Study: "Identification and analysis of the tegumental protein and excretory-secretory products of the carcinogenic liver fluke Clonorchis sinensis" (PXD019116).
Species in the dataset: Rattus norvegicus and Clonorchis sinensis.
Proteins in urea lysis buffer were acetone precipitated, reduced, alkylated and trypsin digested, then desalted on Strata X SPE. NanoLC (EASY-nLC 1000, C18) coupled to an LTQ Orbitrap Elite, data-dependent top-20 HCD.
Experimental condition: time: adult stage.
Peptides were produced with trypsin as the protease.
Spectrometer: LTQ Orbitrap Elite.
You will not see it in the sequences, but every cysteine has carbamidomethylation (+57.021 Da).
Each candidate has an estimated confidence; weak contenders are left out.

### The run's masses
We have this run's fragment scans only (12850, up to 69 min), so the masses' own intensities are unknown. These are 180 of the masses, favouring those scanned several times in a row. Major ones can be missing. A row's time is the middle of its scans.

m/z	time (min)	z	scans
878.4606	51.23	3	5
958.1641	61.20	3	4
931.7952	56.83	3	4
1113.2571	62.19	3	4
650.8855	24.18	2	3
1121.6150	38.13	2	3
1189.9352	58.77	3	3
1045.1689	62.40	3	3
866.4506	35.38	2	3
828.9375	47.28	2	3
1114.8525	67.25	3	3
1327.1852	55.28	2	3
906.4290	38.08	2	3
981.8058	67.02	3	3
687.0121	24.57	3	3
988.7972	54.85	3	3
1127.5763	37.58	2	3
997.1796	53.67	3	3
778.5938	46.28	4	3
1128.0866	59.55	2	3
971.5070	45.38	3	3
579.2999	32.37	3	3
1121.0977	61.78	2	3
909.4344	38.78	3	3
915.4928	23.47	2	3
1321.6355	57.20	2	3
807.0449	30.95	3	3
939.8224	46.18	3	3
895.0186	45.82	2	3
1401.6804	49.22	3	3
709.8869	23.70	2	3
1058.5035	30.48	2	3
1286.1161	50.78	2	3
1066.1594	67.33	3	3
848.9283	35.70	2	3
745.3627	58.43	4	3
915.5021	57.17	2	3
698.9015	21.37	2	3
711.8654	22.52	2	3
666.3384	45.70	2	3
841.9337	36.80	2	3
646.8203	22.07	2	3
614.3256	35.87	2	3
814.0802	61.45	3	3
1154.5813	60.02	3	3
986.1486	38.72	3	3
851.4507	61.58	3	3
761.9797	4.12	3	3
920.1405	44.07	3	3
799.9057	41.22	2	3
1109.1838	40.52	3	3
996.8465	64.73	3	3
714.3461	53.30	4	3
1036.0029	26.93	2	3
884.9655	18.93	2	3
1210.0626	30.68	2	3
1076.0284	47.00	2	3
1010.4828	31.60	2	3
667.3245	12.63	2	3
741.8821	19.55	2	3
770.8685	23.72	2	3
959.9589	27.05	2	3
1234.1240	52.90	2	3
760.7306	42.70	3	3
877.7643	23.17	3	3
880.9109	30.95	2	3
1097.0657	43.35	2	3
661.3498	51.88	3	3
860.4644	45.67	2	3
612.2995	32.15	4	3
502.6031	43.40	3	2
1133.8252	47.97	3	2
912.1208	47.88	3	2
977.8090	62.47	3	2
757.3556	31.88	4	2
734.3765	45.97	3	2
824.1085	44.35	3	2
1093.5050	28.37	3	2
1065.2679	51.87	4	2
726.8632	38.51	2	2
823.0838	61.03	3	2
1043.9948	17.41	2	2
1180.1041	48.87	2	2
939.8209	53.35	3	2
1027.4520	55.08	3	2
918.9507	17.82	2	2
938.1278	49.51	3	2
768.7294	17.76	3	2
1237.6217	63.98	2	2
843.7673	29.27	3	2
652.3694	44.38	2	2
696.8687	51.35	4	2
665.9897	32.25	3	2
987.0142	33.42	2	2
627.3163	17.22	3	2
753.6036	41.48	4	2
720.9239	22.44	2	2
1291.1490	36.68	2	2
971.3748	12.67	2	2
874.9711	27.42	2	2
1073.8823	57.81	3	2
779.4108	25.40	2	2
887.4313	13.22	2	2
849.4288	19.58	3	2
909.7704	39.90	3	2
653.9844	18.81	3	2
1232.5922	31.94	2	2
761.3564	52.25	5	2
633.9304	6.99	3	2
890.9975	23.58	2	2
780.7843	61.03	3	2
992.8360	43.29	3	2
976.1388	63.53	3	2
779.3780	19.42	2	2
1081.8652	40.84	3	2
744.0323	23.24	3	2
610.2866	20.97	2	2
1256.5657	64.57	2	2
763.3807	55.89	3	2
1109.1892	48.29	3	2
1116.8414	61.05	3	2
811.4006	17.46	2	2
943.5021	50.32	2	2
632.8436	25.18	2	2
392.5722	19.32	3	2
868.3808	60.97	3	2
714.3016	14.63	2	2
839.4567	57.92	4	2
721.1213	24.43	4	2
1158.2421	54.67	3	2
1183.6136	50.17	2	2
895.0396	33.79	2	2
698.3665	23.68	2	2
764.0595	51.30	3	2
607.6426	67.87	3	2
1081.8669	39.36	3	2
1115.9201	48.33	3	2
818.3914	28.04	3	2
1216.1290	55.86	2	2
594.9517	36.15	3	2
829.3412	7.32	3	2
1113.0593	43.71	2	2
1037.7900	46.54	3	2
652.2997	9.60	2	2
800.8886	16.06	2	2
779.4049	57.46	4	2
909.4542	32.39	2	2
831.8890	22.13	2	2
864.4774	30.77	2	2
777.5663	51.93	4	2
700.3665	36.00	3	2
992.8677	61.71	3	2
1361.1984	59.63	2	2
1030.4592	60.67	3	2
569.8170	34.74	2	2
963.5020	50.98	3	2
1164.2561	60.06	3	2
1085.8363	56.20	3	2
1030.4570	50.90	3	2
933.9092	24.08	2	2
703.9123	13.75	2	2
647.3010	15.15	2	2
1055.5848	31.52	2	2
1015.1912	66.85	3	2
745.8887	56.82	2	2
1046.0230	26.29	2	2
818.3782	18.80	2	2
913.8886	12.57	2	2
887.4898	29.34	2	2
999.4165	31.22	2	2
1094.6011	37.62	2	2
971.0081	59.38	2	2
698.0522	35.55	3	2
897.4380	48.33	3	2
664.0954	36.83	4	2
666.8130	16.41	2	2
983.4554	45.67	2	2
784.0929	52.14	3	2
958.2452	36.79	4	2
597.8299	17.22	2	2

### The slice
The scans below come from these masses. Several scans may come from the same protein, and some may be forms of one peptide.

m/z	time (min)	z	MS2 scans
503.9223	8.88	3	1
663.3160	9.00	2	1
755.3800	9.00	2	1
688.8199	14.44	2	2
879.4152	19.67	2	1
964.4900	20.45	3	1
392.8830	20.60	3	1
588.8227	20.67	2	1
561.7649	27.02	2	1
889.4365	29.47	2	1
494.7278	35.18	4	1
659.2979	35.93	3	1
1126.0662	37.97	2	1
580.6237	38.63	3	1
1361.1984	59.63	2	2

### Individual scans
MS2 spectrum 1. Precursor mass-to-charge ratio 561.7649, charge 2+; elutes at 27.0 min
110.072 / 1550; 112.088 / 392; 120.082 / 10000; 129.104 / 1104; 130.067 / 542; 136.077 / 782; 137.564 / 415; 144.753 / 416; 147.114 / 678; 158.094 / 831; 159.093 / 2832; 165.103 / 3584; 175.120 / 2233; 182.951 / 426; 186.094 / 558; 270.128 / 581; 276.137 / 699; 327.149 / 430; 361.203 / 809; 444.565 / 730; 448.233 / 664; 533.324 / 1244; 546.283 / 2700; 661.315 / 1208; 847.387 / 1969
Possible identities:
1) FQWDANWR - 0.90
From: Sorting and assembly machinery component 50 homolog A (CLF_112116, G7YM96)
Marked peaks:
| m/z | ion |
|---|---|
| 120.082 | immonium F |
| 159.093 | immonium W |
| 546.283 | y4 |
| 175.120 | y1 |
| 847.387 | y6 |
| 661.315 | y5 |
| 158.094 | y1-NH3 |
| 361.203 | y2 |
| 276.137 | b2 |
| 112.088 | immonium R-NH3 |

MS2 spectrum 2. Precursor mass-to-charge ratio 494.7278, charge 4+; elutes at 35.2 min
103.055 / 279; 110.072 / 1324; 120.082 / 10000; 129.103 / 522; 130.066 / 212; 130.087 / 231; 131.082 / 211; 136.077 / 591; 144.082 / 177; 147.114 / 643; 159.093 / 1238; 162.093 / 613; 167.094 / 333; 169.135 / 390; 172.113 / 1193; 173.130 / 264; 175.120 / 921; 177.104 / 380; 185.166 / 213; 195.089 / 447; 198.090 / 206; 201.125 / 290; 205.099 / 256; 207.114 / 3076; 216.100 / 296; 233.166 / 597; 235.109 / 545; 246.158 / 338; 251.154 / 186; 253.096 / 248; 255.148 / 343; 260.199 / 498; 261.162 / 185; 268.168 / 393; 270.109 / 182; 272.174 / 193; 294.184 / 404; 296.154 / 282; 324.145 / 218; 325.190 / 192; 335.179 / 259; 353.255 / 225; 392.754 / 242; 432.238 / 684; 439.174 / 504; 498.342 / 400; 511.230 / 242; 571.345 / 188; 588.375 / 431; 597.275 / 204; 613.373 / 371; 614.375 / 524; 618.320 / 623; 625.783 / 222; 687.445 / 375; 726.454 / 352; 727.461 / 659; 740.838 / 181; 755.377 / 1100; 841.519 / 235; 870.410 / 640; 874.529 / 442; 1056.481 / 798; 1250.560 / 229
Possible identities:
1) FSFGGTEGHWDHWWAR - 0.99
From: Sorting and assembly machinery component 50 homolog A (CLF_112116, G7YM96)
Marked peaks:
| m/z | ion |
|---|---|
| 120.082 | immonium F |
| 207.114 | a2 |
| 110.072 | immonium H |
| 159.093 | immonium W |
| 755.377 | y5 |
| 175.120 | y1 |
| 1056.481 | y7 |
| 432.238 | y3 |
| 870.410 | y6 |
| 618.320 | y4 |
| 235.109 | b2 |
| 439.174 | int HWD |
| 195.089 | int GH |
| 177.104 | int FG-CO |
| 246.158 | y2 |
| 167.094 | int GH-CO |
| 216.100 | int GGT |
| 296.154 | int HW-CO |
| 205.099 | int FG |
| 253.096 | int DH |
| 1250.560 | y9 |
| 625.783 | y9 2+ |
| 324.145 | int HW |
| 198.090 | int GGT-H2O |
| 597.275 | b6 |
| 740.838 | y11 2+ |

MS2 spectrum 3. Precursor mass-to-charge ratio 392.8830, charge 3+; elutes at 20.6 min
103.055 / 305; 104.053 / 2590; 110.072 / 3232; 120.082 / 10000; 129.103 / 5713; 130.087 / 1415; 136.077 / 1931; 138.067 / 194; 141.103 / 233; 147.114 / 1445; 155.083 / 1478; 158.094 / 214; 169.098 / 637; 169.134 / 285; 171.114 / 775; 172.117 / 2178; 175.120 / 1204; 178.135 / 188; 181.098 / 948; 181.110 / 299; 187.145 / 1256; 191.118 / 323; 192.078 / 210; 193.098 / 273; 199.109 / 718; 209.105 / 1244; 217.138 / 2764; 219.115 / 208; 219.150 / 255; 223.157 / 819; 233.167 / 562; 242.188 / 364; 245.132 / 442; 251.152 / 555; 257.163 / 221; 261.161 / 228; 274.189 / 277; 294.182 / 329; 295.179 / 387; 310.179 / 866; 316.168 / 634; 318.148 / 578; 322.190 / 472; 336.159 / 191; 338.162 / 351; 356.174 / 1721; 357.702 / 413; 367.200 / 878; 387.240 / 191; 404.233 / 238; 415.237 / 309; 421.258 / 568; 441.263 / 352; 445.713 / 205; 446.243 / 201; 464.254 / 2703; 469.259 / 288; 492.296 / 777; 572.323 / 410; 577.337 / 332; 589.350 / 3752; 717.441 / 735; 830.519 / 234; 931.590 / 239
Possible identities:
1) MIFAHIPGYK - 0.99
From: Cytochrome b-c1 complex subunit 10 (CLF_112976, G7YXD8)
Marked peaks:
| m/z | ion |
|---|---|
| 120.082 | immonium F |
| 129.103 | y1-H2O |
| 110.072 | immonium H |
| 217.138 | a2 |
| 464.254 | y4 |
| 104.053 | immonium M |
| 136.077 | immonium Y |
| 356.174 | int FAH |
| 155.083 | int PG |
| 147.114 | y1 |
| 130.087 | y1-NH3 |
| 209.105 | int AH |
| 367.200 | y3 |
| 310.179 | y2 |
| 223.157 | int HI-CO |
| 318.148 | int PGY |
| 233.167 | int IF-CO |
| 251.152 | int HI |
| 322.190 | int AHI |
| 245.132 | b2 |
| 357.702 | y6 2+ |
| 577.337 | y5 |
| 191.118 | int FA-CO |
| 181.110 | int AH-CO |
| 469.259 | int IFAH |
| 261.161 | int IF |
| 219.115 | int FA |
| 446.243 | y4-H2O |

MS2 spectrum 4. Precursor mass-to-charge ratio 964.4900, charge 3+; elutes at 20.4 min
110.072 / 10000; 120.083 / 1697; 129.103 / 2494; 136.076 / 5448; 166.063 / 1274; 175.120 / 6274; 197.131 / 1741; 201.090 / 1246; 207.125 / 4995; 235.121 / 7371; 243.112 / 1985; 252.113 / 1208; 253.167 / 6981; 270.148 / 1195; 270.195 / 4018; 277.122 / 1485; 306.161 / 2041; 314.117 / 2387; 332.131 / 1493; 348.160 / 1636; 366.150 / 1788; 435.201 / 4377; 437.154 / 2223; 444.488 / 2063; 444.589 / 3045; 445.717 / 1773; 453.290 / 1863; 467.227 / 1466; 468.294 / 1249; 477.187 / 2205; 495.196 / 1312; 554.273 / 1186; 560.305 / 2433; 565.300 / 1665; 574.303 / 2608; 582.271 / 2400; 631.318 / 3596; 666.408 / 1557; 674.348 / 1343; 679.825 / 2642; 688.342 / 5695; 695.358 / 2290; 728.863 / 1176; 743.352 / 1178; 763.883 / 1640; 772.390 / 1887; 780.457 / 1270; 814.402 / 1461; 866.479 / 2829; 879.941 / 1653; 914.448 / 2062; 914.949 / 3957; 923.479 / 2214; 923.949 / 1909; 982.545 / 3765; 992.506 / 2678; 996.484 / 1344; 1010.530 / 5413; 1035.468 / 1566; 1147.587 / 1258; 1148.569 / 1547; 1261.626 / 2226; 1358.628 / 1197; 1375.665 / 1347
Possible identities:
1) IRPTPTAEGSHNNPATNSYPHAEFLLG - 0.90
From: Endophilin-A3 (CLF_105582, G7YDR3)
Marked peaks:
| m/z | ion |
|---|---|
| 110.072 | immonium H |
| 235.121 | int PH |
| 253.167 | b2-NH3 |
| 175.120 | b3-H2O 2+ |
| 688.342 | b13 2+ |
| 136.076 | immonium Y |
| 1010.530 | b10 |
| 207.125 | int PH-CO |
| 435.201 | int PHAE |
| 270.195 | b2 |
| 914.949 | b18-NH3 2+ |
| 631.318 | b12 2+ |
| 866.479 | b8 |
| 992.506 | b10-H2O |
| 679.825 | b13-NH3 2+ |
| 574.303 | b11 2+ |
| 560.305 | y5-H2O |
| 582.271 | int PHAEF |
| 695.358 | int PHAEFL |
| 1261.626 | b12 |
| 923.479 | b9 |
| 914.448 | b18-H2O 2+ |
| 772.390 | b15 2+ |
| 366.150 | int HNN |
| 120.083 | immonium F |
| 565.300 | b11-H2O 2+ |
| 879.941 | b17 2+ |
| 763.883 | b15-NH3 2+ |
| 348.160 | int SYP |
| 1148.569 | b22-H2O 2+ |
| 277.122 | int EF |
| 814.402 | b16-NH3 2+ |
| 1375.665 | b13 |
| 1147.587 | b11 |
| 468.294 | b4 |
| 1358.628 | b13-NH3 |
| 270.148 | int PTA |

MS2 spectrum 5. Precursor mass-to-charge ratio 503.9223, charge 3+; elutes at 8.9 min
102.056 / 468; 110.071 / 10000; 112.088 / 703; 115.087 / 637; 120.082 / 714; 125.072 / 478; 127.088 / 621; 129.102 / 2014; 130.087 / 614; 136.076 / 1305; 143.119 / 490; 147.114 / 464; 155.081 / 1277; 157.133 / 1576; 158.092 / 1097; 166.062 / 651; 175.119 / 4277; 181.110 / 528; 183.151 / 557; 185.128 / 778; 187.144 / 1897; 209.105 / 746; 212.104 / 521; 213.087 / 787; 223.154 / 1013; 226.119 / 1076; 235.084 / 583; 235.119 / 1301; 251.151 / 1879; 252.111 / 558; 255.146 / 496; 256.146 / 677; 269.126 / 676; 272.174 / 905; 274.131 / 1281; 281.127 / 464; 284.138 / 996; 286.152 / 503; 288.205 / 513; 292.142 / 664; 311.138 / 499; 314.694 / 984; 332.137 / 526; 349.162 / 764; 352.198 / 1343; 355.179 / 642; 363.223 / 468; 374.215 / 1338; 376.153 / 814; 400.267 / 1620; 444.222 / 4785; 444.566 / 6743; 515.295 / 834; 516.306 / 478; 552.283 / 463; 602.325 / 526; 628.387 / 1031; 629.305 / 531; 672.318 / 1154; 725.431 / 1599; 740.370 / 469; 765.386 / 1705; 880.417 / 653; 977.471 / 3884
Possible identities:
1) LAPNHPDYVEAQR - 0.99
From: Endophilin-A3 (CLF_105582, G7YDR3)
Marked peaks:
| m/z | ion |
|---|---|
| 110.071 | immonium H |
| 175.119 | y1 |
| 977.471 | y8 |
| 765.386 | y6 |
| 157.133 | a2 |
| 374.215 | y3 |
| 136.076 | immonium Y |
| 158.092 | y1-NH3 |
| 185.128 | b2 |
| 349.162 | int PNH |
| 112.088 | immonium R-NH3 |
| 880.417 | y7 |
| 602.325 | y5 |
| 286.152 | y2-NH3 |
| 102.056 | immonium E |

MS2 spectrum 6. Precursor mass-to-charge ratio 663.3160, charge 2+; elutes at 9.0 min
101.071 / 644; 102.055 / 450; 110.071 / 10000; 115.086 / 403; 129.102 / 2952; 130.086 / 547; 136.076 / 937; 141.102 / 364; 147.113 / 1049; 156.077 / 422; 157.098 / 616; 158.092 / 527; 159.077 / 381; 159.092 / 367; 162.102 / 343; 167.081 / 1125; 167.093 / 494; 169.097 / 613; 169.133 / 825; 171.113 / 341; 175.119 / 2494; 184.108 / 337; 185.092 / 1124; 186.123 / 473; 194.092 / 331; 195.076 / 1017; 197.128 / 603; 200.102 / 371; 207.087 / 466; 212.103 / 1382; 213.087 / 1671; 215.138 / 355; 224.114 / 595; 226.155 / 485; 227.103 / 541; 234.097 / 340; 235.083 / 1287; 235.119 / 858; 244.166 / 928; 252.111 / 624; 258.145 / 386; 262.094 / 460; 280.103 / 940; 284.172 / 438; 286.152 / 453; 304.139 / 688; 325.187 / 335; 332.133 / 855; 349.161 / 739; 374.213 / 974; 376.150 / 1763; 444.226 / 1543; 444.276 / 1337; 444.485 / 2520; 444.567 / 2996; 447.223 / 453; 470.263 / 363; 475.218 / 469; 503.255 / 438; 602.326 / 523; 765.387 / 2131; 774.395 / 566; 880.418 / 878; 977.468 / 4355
Compared with scan 5, this peptide measures about 184.13 Da lighter. Shared peaks include scan 5's y1, y3, y5, y6, y7 and y8.
Possible identities:
1) PNHPDYVEAQR - 0.99
From: Endophilin-A3 (CLF_105582, G7YDR3)
Marked peaks:
| m/z | ion |
|---|---|
| 110.071 | immonium H |
| 977.468 | y8 |
| 175.119 | y1 |
| 765.387 | y6 |
| 376.150 | int PDY |
| 213.087 | int PD |
| 212.103 | b2 |
| 185.092 | int PD-CO |
| 195.076 | b2-NH3 |
| 374.213 | y3 |
| 136.076 | immonium Y |
| 880.418 | y7 |
| 235.119 | int HP |
| 332.133 | b3-NH3 |
| 349.161 | b3 |
| 101.071 | immonium Q |
| 252.111 | int NH |
| 224.114 | int NH-CO |
| 158.092 | y1-NH3 |
| 602.326 | y5 |
| 475.218 | int PDYV |
| 286.152 | y2-NH3 |
| 102.055 | immonium E |
| 503.255 | y4 |
| 200.102 | int AQ |
| 184.108 | a2 |
| 194.092 | b2-H2O |

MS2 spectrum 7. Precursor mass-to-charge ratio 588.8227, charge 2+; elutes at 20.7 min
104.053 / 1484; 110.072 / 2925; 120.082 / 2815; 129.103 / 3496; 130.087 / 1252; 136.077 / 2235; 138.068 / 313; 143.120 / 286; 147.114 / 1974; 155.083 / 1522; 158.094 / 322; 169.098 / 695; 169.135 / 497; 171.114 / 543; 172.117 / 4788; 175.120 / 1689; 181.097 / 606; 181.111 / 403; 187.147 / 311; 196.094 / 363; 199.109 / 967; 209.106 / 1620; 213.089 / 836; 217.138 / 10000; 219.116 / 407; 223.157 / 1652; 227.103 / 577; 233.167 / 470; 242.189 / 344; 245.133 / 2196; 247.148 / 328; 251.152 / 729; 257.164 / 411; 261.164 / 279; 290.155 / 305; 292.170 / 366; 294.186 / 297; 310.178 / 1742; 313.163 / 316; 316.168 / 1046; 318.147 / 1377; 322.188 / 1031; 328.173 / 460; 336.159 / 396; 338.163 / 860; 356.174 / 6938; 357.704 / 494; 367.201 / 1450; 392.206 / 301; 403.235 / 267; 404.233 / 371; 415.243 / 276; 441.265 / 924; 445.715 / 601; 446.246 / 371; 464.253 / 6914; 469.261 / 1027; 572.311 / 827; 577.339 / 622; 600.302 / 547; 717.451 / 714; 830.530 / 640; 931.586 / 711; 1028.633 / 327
Same neutral mass as scan 3, at another charge and at about the same time. Recurring here: that scan's b2, y1, y2, y3, y4, y5 and y6 2+.
Possible identities:
1) MIFAHIPGYK - 0.99
From: Cytochrome b-c1 complex subunit 10 (CLF_112976, G7YXD8)
Marked peaks:
| m/z | ion |
|---|---|
| 217.138 | a2 |
| 356.174 | int FAH |
| 464.253 | y4 |
| 129.103 | y1-H2O |
| 110.072 | immonium H |
| 120.082 | immonium F |
| 136.077 | immonium Y |
| 245.133 | b2 |
| 147.114 | y1 |
| 310.178 | y2 |
| 223.157 | int HI-CO |
| 209.106 | int AH |
| 155.083 | int PG |
| 104.053 | immonium M |
| 367.201 | y3 |
| 318.147 | int PGY |
| 130.087 | y1-NH3 |
| 322.188 | int AHI |
| 469.261 | int IFAH |
| 251.152 | int HI |
| 577.339 | y5 |
| 600.302 | b5 |
| 357.704 | y6 2+ |
| 233.167 | int IF-CO |
| 219.116 | int FA |
| 181.111 | int AH-CO |
| 446.246 | y4-H2O |
| 292.170 | y2-H2O |
| 392.206 | b3 |
| 261.164 | int IF |
Likely also present: FPTLKPAFVR/2 at m/z 588.36, with y1 175.120, y6 717.451, y7 830.530, y8 931.586, y9 1028.633

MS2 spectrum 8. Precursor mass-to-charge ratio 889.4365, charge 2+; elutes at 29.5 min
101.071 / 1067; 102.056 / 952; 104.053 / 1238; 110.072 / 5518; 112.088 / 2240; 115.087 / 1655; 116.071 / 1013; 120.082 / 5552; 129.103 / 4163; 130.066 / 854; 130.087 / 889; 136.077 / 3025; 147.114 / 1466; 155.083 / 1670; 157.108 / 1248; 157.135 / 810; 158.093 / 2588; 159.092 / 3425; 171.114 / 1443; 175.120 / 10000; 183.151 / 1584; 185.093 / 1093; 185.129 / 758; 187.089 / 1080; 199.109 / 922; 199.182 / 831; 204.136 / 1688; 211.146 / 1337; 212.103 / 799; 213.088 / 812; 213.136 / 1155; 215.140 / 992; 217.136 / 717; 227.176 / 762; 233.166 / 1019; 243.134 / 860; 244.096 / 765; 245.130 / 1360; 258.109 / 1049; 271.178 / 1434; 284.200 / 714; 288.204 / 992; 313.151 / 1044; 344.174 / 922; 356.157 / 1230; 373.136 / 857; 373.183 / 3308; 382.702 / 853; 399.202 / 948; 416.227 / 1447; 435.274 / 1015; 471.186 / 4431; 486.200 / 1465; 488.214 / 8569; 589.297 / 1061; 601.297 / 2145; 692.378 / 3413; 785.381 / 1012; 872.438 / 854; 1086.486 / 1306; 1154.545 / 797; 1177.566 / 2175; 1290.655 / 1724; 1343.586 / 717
Possible identities:
1) RTDDIPSWDQEFLR - 0.99
From: Suppressor of kinetochore protein mutant (CSKR_103864, A0A3R7GXB2)
Marked peaks:
| m/z | ion |
|---|---|
| 175.120 | y1 |
| 488.214 | b4 |
| 120.082 | immonium F |
| 471.186 | b4-NH3 |
| 159.092 | immonium W |
| 692.378 | y5 |
| 373.183 | b3 |
| 158.093 | y1-NH3 |
| 112.088 | immonium R-NH3 |
| 1177.566 | y9 |
| 601.297 | b5 |
| 1290.655 | y10 |
| 183.151 | int IP-CO |
| 486.200 | int PSWD |
| 271.178 | y2-NH3 |
| 211.146 | int IP |
| 1086.486 | b9 |
| 157.108 | y1-H2O |
| 356.157 | b3-NH3 |
| 185.093 | int PS |
| 101.071 | immonium Q |
| 258.109 | int QE |
| 435.274 | y3 |
| 785.381 | b7 |
| 288.204 | y2 |
| 102.056 | immonium E |
| 373.136 | int DQE |
| 244.096 | int DQ |
| 1343.586 | b11 |

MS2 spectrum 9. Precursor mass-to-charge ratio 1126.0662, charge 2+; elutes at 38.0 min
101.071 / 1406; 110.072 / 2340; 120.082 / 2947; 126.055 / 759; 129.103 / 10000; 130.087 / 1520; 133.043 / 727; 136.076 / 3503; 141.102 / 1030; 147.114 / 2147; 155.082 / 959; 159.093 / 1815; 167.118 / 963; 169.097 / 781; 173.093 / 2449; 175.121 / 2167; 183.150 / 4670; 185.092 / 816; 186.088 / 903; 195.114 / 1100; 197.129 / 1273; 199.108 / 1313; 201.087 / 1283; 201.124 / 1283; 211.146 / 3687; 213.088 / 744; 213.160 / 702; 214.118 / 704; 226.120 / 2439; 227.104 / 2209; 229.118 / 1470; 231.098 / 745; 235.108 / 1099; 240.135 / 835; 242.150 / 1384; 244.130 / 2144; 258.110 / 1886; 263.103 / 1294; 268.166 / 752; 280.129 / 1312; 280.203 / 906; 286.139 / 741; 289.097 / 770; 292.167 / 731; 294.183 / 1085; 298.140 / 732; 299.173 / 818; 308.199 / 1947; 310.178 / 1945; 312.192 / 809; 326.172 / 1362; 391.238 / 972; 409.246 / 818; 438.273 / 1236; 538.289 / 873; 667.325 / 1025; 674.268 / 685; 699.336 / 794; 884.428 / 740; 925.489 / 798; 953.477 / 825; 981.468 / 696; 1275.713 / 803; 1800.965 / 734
Possible identities: not identified

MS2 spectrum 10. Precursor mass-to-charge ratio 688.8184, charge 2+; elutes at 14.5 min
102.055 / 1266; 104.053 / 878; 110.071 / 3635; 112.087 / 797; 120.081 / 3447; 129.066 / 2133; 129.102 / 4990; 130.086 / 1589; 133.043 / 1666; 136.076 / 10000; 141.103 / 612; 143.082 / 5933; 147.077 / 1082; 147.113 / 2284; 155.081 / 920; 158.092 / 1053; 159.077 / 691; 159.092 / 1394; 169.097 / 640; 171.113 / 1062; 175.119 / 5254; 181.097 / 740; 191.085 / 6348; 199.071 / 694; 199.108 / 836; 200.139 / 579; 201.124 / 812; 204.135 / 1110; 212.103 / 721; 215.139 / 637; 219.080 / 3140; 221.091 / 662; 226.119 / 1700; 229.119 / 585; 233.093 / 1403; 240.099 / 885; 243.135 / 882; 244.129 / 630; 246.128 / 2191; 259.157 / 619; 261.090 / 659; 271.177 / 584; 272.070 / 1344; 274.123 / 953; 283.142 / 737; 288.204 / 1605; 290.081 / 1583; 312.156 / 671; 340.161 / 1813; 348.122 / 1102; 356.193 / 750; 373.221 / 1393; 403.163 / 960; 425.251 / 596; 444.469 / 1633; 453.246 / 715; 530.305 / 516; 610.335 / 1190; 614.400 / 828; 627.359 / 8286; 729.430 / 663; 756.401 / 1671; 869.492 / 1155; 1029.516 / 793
Possible identities:
1) SMECLEPGANIR - 0.99
From: Endophilin-A3 (CLF_105582, G7YDR3)
Marked peaks:
| m/z | ion |
|---|---|
| 627.359 | y6 |
| 191.085 | a2 |
| 175.119 | y1 |
| 219.080 | b2 |
| 340.161 | int PGAN |
| 226.119 | int PGA |
| 756.401 | y7 |
| 133.043 | immonium C(cam) |
| 288.204 | y2 |
| 102.055 | immonium E |
| 610.335 | y6-NH3 |
| 869.492 | y8 |
| 348.122 | b3 |
| 158.092 | y1-NH3 |
| 403.163 | int ECL |
| 104.053 | immonium M |
| 112.087 | immonium R-NH3 |
| 1029.516 | y9 |
| 356.193 | int GANI |
| 453.246 | int PGANI |
| 271.177 | y2-NH3 |
| 530.305 | y5 |

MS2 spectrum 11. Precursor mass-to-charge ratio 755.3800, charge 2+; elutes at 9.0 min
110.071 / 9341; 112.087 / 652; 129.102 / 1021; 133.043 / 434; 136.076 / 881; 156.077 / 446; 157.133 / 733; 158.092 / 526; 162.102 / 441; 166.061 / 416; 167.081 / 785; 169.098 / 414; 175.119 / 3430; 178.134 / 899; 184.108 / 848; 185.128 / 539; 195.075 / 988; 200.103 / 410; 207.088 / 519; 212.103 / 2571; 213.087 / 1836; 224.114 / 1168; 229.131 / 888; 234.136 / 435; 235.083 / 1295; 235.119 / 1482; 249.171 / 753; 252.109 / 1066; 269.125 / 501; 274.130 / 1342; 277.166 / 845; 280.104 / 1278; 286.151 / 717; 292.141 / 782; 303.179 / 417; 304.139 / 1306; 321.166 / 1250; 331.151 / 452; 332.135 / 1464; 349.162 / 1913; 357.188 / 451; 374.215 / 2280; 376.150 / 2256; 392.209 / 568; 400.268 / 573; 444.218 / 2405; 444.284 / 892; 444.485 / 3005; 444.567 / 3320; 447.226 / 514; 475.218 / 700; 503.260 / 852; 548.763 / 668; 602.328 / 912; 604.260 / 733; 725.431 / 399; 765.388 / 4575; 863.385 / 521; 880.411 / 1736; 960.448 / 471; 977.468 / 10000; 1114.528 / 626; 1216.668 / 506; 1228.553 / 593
The same neutral mass as scan 5, at another charge and at about the same time. The peaks in common include scan 5's b2, y1, y3, y5, y6, y7 and y8.
Possible identities:
1) LAPNHPDYVEAQR - 0.99
From: Endophilin-A3 (CLF_105582, G7YDR3)
Marked peaks:
| m/z | ion |
|---|---|
| 977.468 | y8 |
| 110.071 | immonium H |
| 765.388 | y6 |
| 175.119 | y1 |
| 212.103 | int PN |
| 374.215 | y3 |
| 376.150 | int PDY |
| 349.162 | int PNH |
| 213.087 | int PD |
| 880.411 | y7 |
| 235.119 | int HP |
| 224.114 | int NH-CO |
| 252.109 | int NH |
| 602.328 | y5 |
| 136.076 | immonium Y |
| 503.260 | y4 |
| 184.108 | int PN-CO |
| 157.133 | a2 |
| 604.260 | int PDYVE |
| 286.151 | y2-NH3 |
| 475.218 | int PDYV |
| 548.763 | y9-H2O 2+ |
| 112.087 | immonium R-NH3 |
| 1114.528 | y9 |
| 185.128 | b2 |
| 158.092 | y1-NH3 |
| 863.385 | y7-NH3 |
| 960.448 | y8-NH3 |
| 357.188 | y3-NH3 |
| 303.179 | y2 |
| 169.098 | int AP |
| 200.103 | int AQ |

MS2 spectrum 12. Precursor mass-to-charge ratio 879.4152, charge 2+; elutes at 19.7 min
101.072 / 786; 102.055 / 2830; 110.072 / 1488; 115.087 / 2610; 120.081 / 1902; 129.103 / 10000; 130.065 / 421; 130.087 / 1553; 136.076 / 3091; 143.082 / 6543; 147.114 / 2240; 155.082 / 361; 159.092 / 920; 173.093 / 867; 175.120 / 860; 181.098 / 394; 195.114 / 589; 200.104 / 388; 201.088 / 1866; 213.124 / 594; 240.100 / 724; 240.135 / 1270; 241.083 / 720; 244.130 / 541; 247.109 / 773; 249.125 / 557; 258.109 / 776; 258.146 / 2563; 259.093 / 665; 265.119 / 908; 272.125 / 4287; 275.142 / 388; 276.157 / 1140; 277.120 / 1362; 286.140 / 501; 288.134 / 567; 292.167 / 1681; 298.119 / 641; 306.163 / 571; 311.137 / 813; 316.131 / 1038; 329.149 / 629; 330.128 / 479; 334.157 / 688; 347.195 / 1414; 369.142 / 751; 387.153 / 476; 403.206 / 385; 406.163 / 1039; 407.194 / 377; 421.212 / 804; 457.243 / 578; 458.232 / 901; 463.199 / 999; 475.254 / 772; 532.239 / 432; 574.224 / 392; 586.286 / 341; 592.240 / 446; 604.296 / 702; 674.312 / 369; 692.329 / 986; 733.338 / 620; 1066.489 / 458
Possible identities:
1) AAEYKEWFEEQAEK - 0.99
From: ATP synthase F(0) complex subunit e, mitochondrial (CLF_108119, H2KS54)
Marked peaks:
| m/z | ion |
|---|---|
| 129.103 | y1-H2O |
| 143.082 | b2 |
| 272.125 | b3 |
| 136.076 | immonium Y |
| 102.055 | immonium E |
| 115.087 | a2 |
| 258.146 | y2-H2O |
| 147.114 | y1 |
| 120.081 | immonium F |
| 201.088 | int AE |
| 292.167 | int YK |
| 130.087 | y1-NH3 |
| 347.195 | y3 |
| 277.120 | int FE |
| 276.157 | y2 |
| 406.163 | int FEE |
| 316.131 | int EW |
| 463.199 | int EWF |
| 692.329 | b6 |
| 159.092 | immonium W |
| 173.093 | int AE-CO |
| 311.137 | int EQA-H2O |
| 421.212 | int EYK |
| 101.072 | immonium Q |
| 258.109 | int EQ |
| 475.254 | y4 |
| 369.142 | int EEQ-H2O |
| 240.100 | int EQ-H2O |
| 241.083 | int EE-H2O |
| 604.296 | y5 |
| 334.157 | int WF |
| 259.093 | int EE |
| 298.119 | int EW-H2O |
| 329.149 | int EQA |
| 733.338 | y6 |
| 457.243 | y4-H2O |
| 306.163 | int WF-CO |
| 288.134 | int EW-CO |
| 249.125 | int FE-CO |
| 244.130 | a3 |
| 387.153 | int EEQ |
| 1066.489 | y8 |
| 592.240 | int EWFE |
| 200.104 | int QA |
| 674.312 | b6-H2O |
| 586.286 | y5-H2O |

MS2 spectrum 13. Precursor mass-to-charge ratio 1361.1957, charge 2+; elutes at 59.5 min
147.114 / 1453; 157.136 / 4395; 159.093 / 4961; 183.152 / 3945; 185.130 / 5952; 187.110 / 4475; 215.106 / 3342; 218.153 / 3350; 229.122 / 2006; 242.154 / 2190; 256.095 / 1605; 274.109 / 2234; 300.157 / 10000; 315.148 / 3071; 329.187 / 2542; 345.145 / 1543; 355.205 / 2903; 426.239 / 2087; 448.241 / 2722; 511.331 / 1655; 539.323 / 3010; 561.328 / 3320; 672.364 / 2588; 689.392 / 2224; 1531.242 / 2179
Possible identities:
1) ALDVDSPLGSALLSAGESYWQLTEAK - 0.90
From: Endophilin-A3 (CLF_105582, G7YDR3)
Marked peaks:
| m/z | ion |
|---|---|
| 300.157 | b3 |
| 185.130 | b2 |
| 159.093 | immonium W |
| 187.110 | int DV-CO |
| 157.136 | a2 |
| 218.153 | y2 |
| 215.106 | int DV |
| 561.328 | y5 |
| 315.148 | int WQ |
| 539.323 | int PLGSAL |
| 448.241 | y4 |
| 672.364 | y6-NH3 |
| 329.187 | y3-H2O |
| 689.392 | y6 |
| 242.154 | int QL |
| 426.239 | int PLGSA |
| 229.122 | int LD |
| 345.145 | int SAGE |
| 147.114 | y1 |

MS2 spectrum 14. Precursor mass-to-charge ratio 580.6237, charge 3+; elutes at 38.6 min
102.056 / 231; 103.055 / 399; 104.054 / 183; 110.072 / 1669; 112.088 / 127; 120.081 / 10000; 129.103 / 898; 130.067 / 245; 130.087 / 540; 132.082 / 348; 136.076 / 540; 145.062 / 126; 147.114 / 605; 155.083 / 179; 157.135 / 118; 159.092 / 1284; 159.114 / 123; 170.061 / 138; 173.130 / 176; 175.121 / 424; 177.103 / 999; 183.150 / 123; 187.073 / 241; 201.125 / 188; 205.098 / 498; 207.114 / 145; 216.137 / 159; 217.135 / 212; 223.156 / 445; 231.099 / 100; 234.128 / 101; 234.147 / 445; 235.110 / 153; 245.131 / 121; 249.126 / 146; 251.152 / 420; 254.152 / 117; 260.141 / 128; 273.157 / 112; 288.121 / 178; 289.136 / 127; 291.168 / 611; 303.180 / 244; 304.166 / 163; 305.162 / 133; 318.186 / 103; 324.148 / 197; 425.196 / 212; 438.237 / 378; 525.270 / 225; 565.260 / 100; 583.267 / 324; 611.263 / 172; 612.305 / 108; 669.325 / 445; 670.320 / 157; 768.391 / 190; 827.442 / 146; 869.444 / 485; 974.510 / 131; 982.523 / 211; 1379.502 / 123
Possible identities: no confident match

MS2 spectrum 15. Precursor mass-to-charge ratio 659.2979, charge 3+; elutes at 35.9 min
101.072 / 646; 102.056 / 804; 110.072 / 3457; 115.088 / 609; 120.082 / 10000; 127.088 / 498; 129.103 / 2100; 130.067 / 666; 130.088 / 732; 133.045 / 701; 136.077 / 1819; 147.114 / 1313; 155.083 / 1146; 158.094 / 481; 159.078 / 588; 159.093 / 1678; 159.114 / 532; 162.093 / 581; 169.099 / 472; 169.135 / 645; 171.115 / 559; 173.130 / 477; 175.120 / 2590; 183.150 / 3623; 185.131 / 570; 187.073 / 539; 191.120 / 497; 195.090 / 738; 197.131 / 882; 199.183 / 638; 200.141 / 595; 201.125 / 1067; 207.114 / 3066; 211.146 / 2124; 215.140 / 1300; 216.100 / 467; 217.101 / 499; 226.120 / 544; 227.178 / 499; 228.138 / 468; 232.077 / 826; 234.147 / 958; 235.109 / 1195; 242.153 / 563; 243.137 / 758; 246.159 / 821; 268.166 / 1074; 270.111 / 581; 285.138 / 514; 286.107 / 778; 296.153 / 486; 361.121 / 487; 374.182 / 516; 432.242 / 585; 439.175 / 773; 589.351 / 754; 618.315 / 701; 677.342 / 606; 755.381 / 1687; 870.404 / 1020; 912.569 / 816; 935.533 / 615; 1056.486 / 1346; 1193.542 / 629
Same neutral mass as scan 2, at another charge. Shared peaks include scan 2's b2, y1, y2, y3, y4, y5, y6 and y7.
Possible identities:
1) FSFGGTEGHWDHWWAR - 0.99
From: Sorting and assembly machinery component 50 homolog A (CLF_112116, G7YM96)
Marked peaks:
| m/z | ion |
|---|---|
| 120.082 | immonium F |
| 110.072 | immonium H |
| 207.114 | a2 |
| 175.120 | y1 |
| 755.381 | y5 |
| 159.093 | immonium W |
| 1056.486 | y7 |
| 235.109 | b2 |
| 870.404 | y6 |
| 246.159 | y2 |
| 102.056 | immonium E |
| 439.175 | int HWD |
| 195.090 | int GH |
| 618.315 | y4 |
| 1193.542 | y8 |
| 159.078 | int GT |
| 432.242 | y3 |
| 187.073 | int EG |
| 217.101 | b2-H2O |
| 158.094 | y1-NH3 |
| 216.100 | int GGT |

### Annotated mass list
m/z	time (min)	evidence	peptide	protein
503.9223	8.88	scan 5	LAPNHPDYVEAQR	Endophilin-A3 (G7YDR3)
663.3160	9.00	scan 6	PNHPDYVEAQR	Endophilin-A3 (G7YDR3)
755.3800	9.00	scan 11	LAPNHPDYVEAQR	Endophilin-A3 (G7YDR3)
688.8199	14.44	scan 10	SMECLEPGANIR	Endophilin-A3 (G7YDR3)
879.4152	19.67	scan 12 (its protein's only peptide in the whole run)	AAEYKEWFEEQAEK	ATP synthase F(0) complex subunit e, mitochondrial (H2KS54) (rests on one peptide)
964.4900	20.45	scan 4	IRPTPTAEGSHNNPATNSYPHAEFLLG	Endophilin-A3 (G7YDR3)
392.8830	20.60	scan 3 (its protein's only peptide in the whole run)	MIFAHIPGYK	Cytochrome b-c1 complex subunit 10 (G7YXD8) (rests on one peptide)
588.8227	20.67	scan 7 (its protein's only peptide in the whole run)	MIFAHIPGYK	Cytochrome b-c1 complex subunit 10 (G7YXD8) (rests on one peptide)
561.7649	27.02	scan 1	FQWDANWR	Sorting and assembly machinery component 50 homolog A (G7YM96)
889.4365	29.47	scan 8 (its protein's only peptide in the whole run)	RTDDIPSWDQEFLR	Suppressor of kinetochore protein mutant (A0A3R7GXB2) (rests on one peptide)
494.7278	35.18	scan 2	FSFGGTEGHWDHWWAR	Sorting and assembly machinery component 50 homolog A (G7YM96)
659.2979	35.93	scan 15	FSFGGTEGHWDHWWAR	Sorting and assembly machinery component 50 homolog A (G7YM96)
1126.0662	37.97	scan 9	unassigned	-
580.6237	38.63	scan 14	unassigned	-
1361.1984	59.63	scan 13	ALDVDSPLGSALLSAGESYWQLTEAK	Endophilin-A3 (G7YDR3)

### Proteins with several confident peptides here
- Scans 1, 2 and 15: 2 peptides of Sorting and assembly machinery component 50 homolog A (CLF_112116, G7YM96). These scans cover residues 663-678 and 701-708 of its 779 residues.
- Scans 4, 5, 6, 10, 11 and 13: 5 peptides of Endophilin-A3 (CLF_105582, G7YDR3). These scans cover residues 94-132, 141-166 and 218-230 of its 387 residues.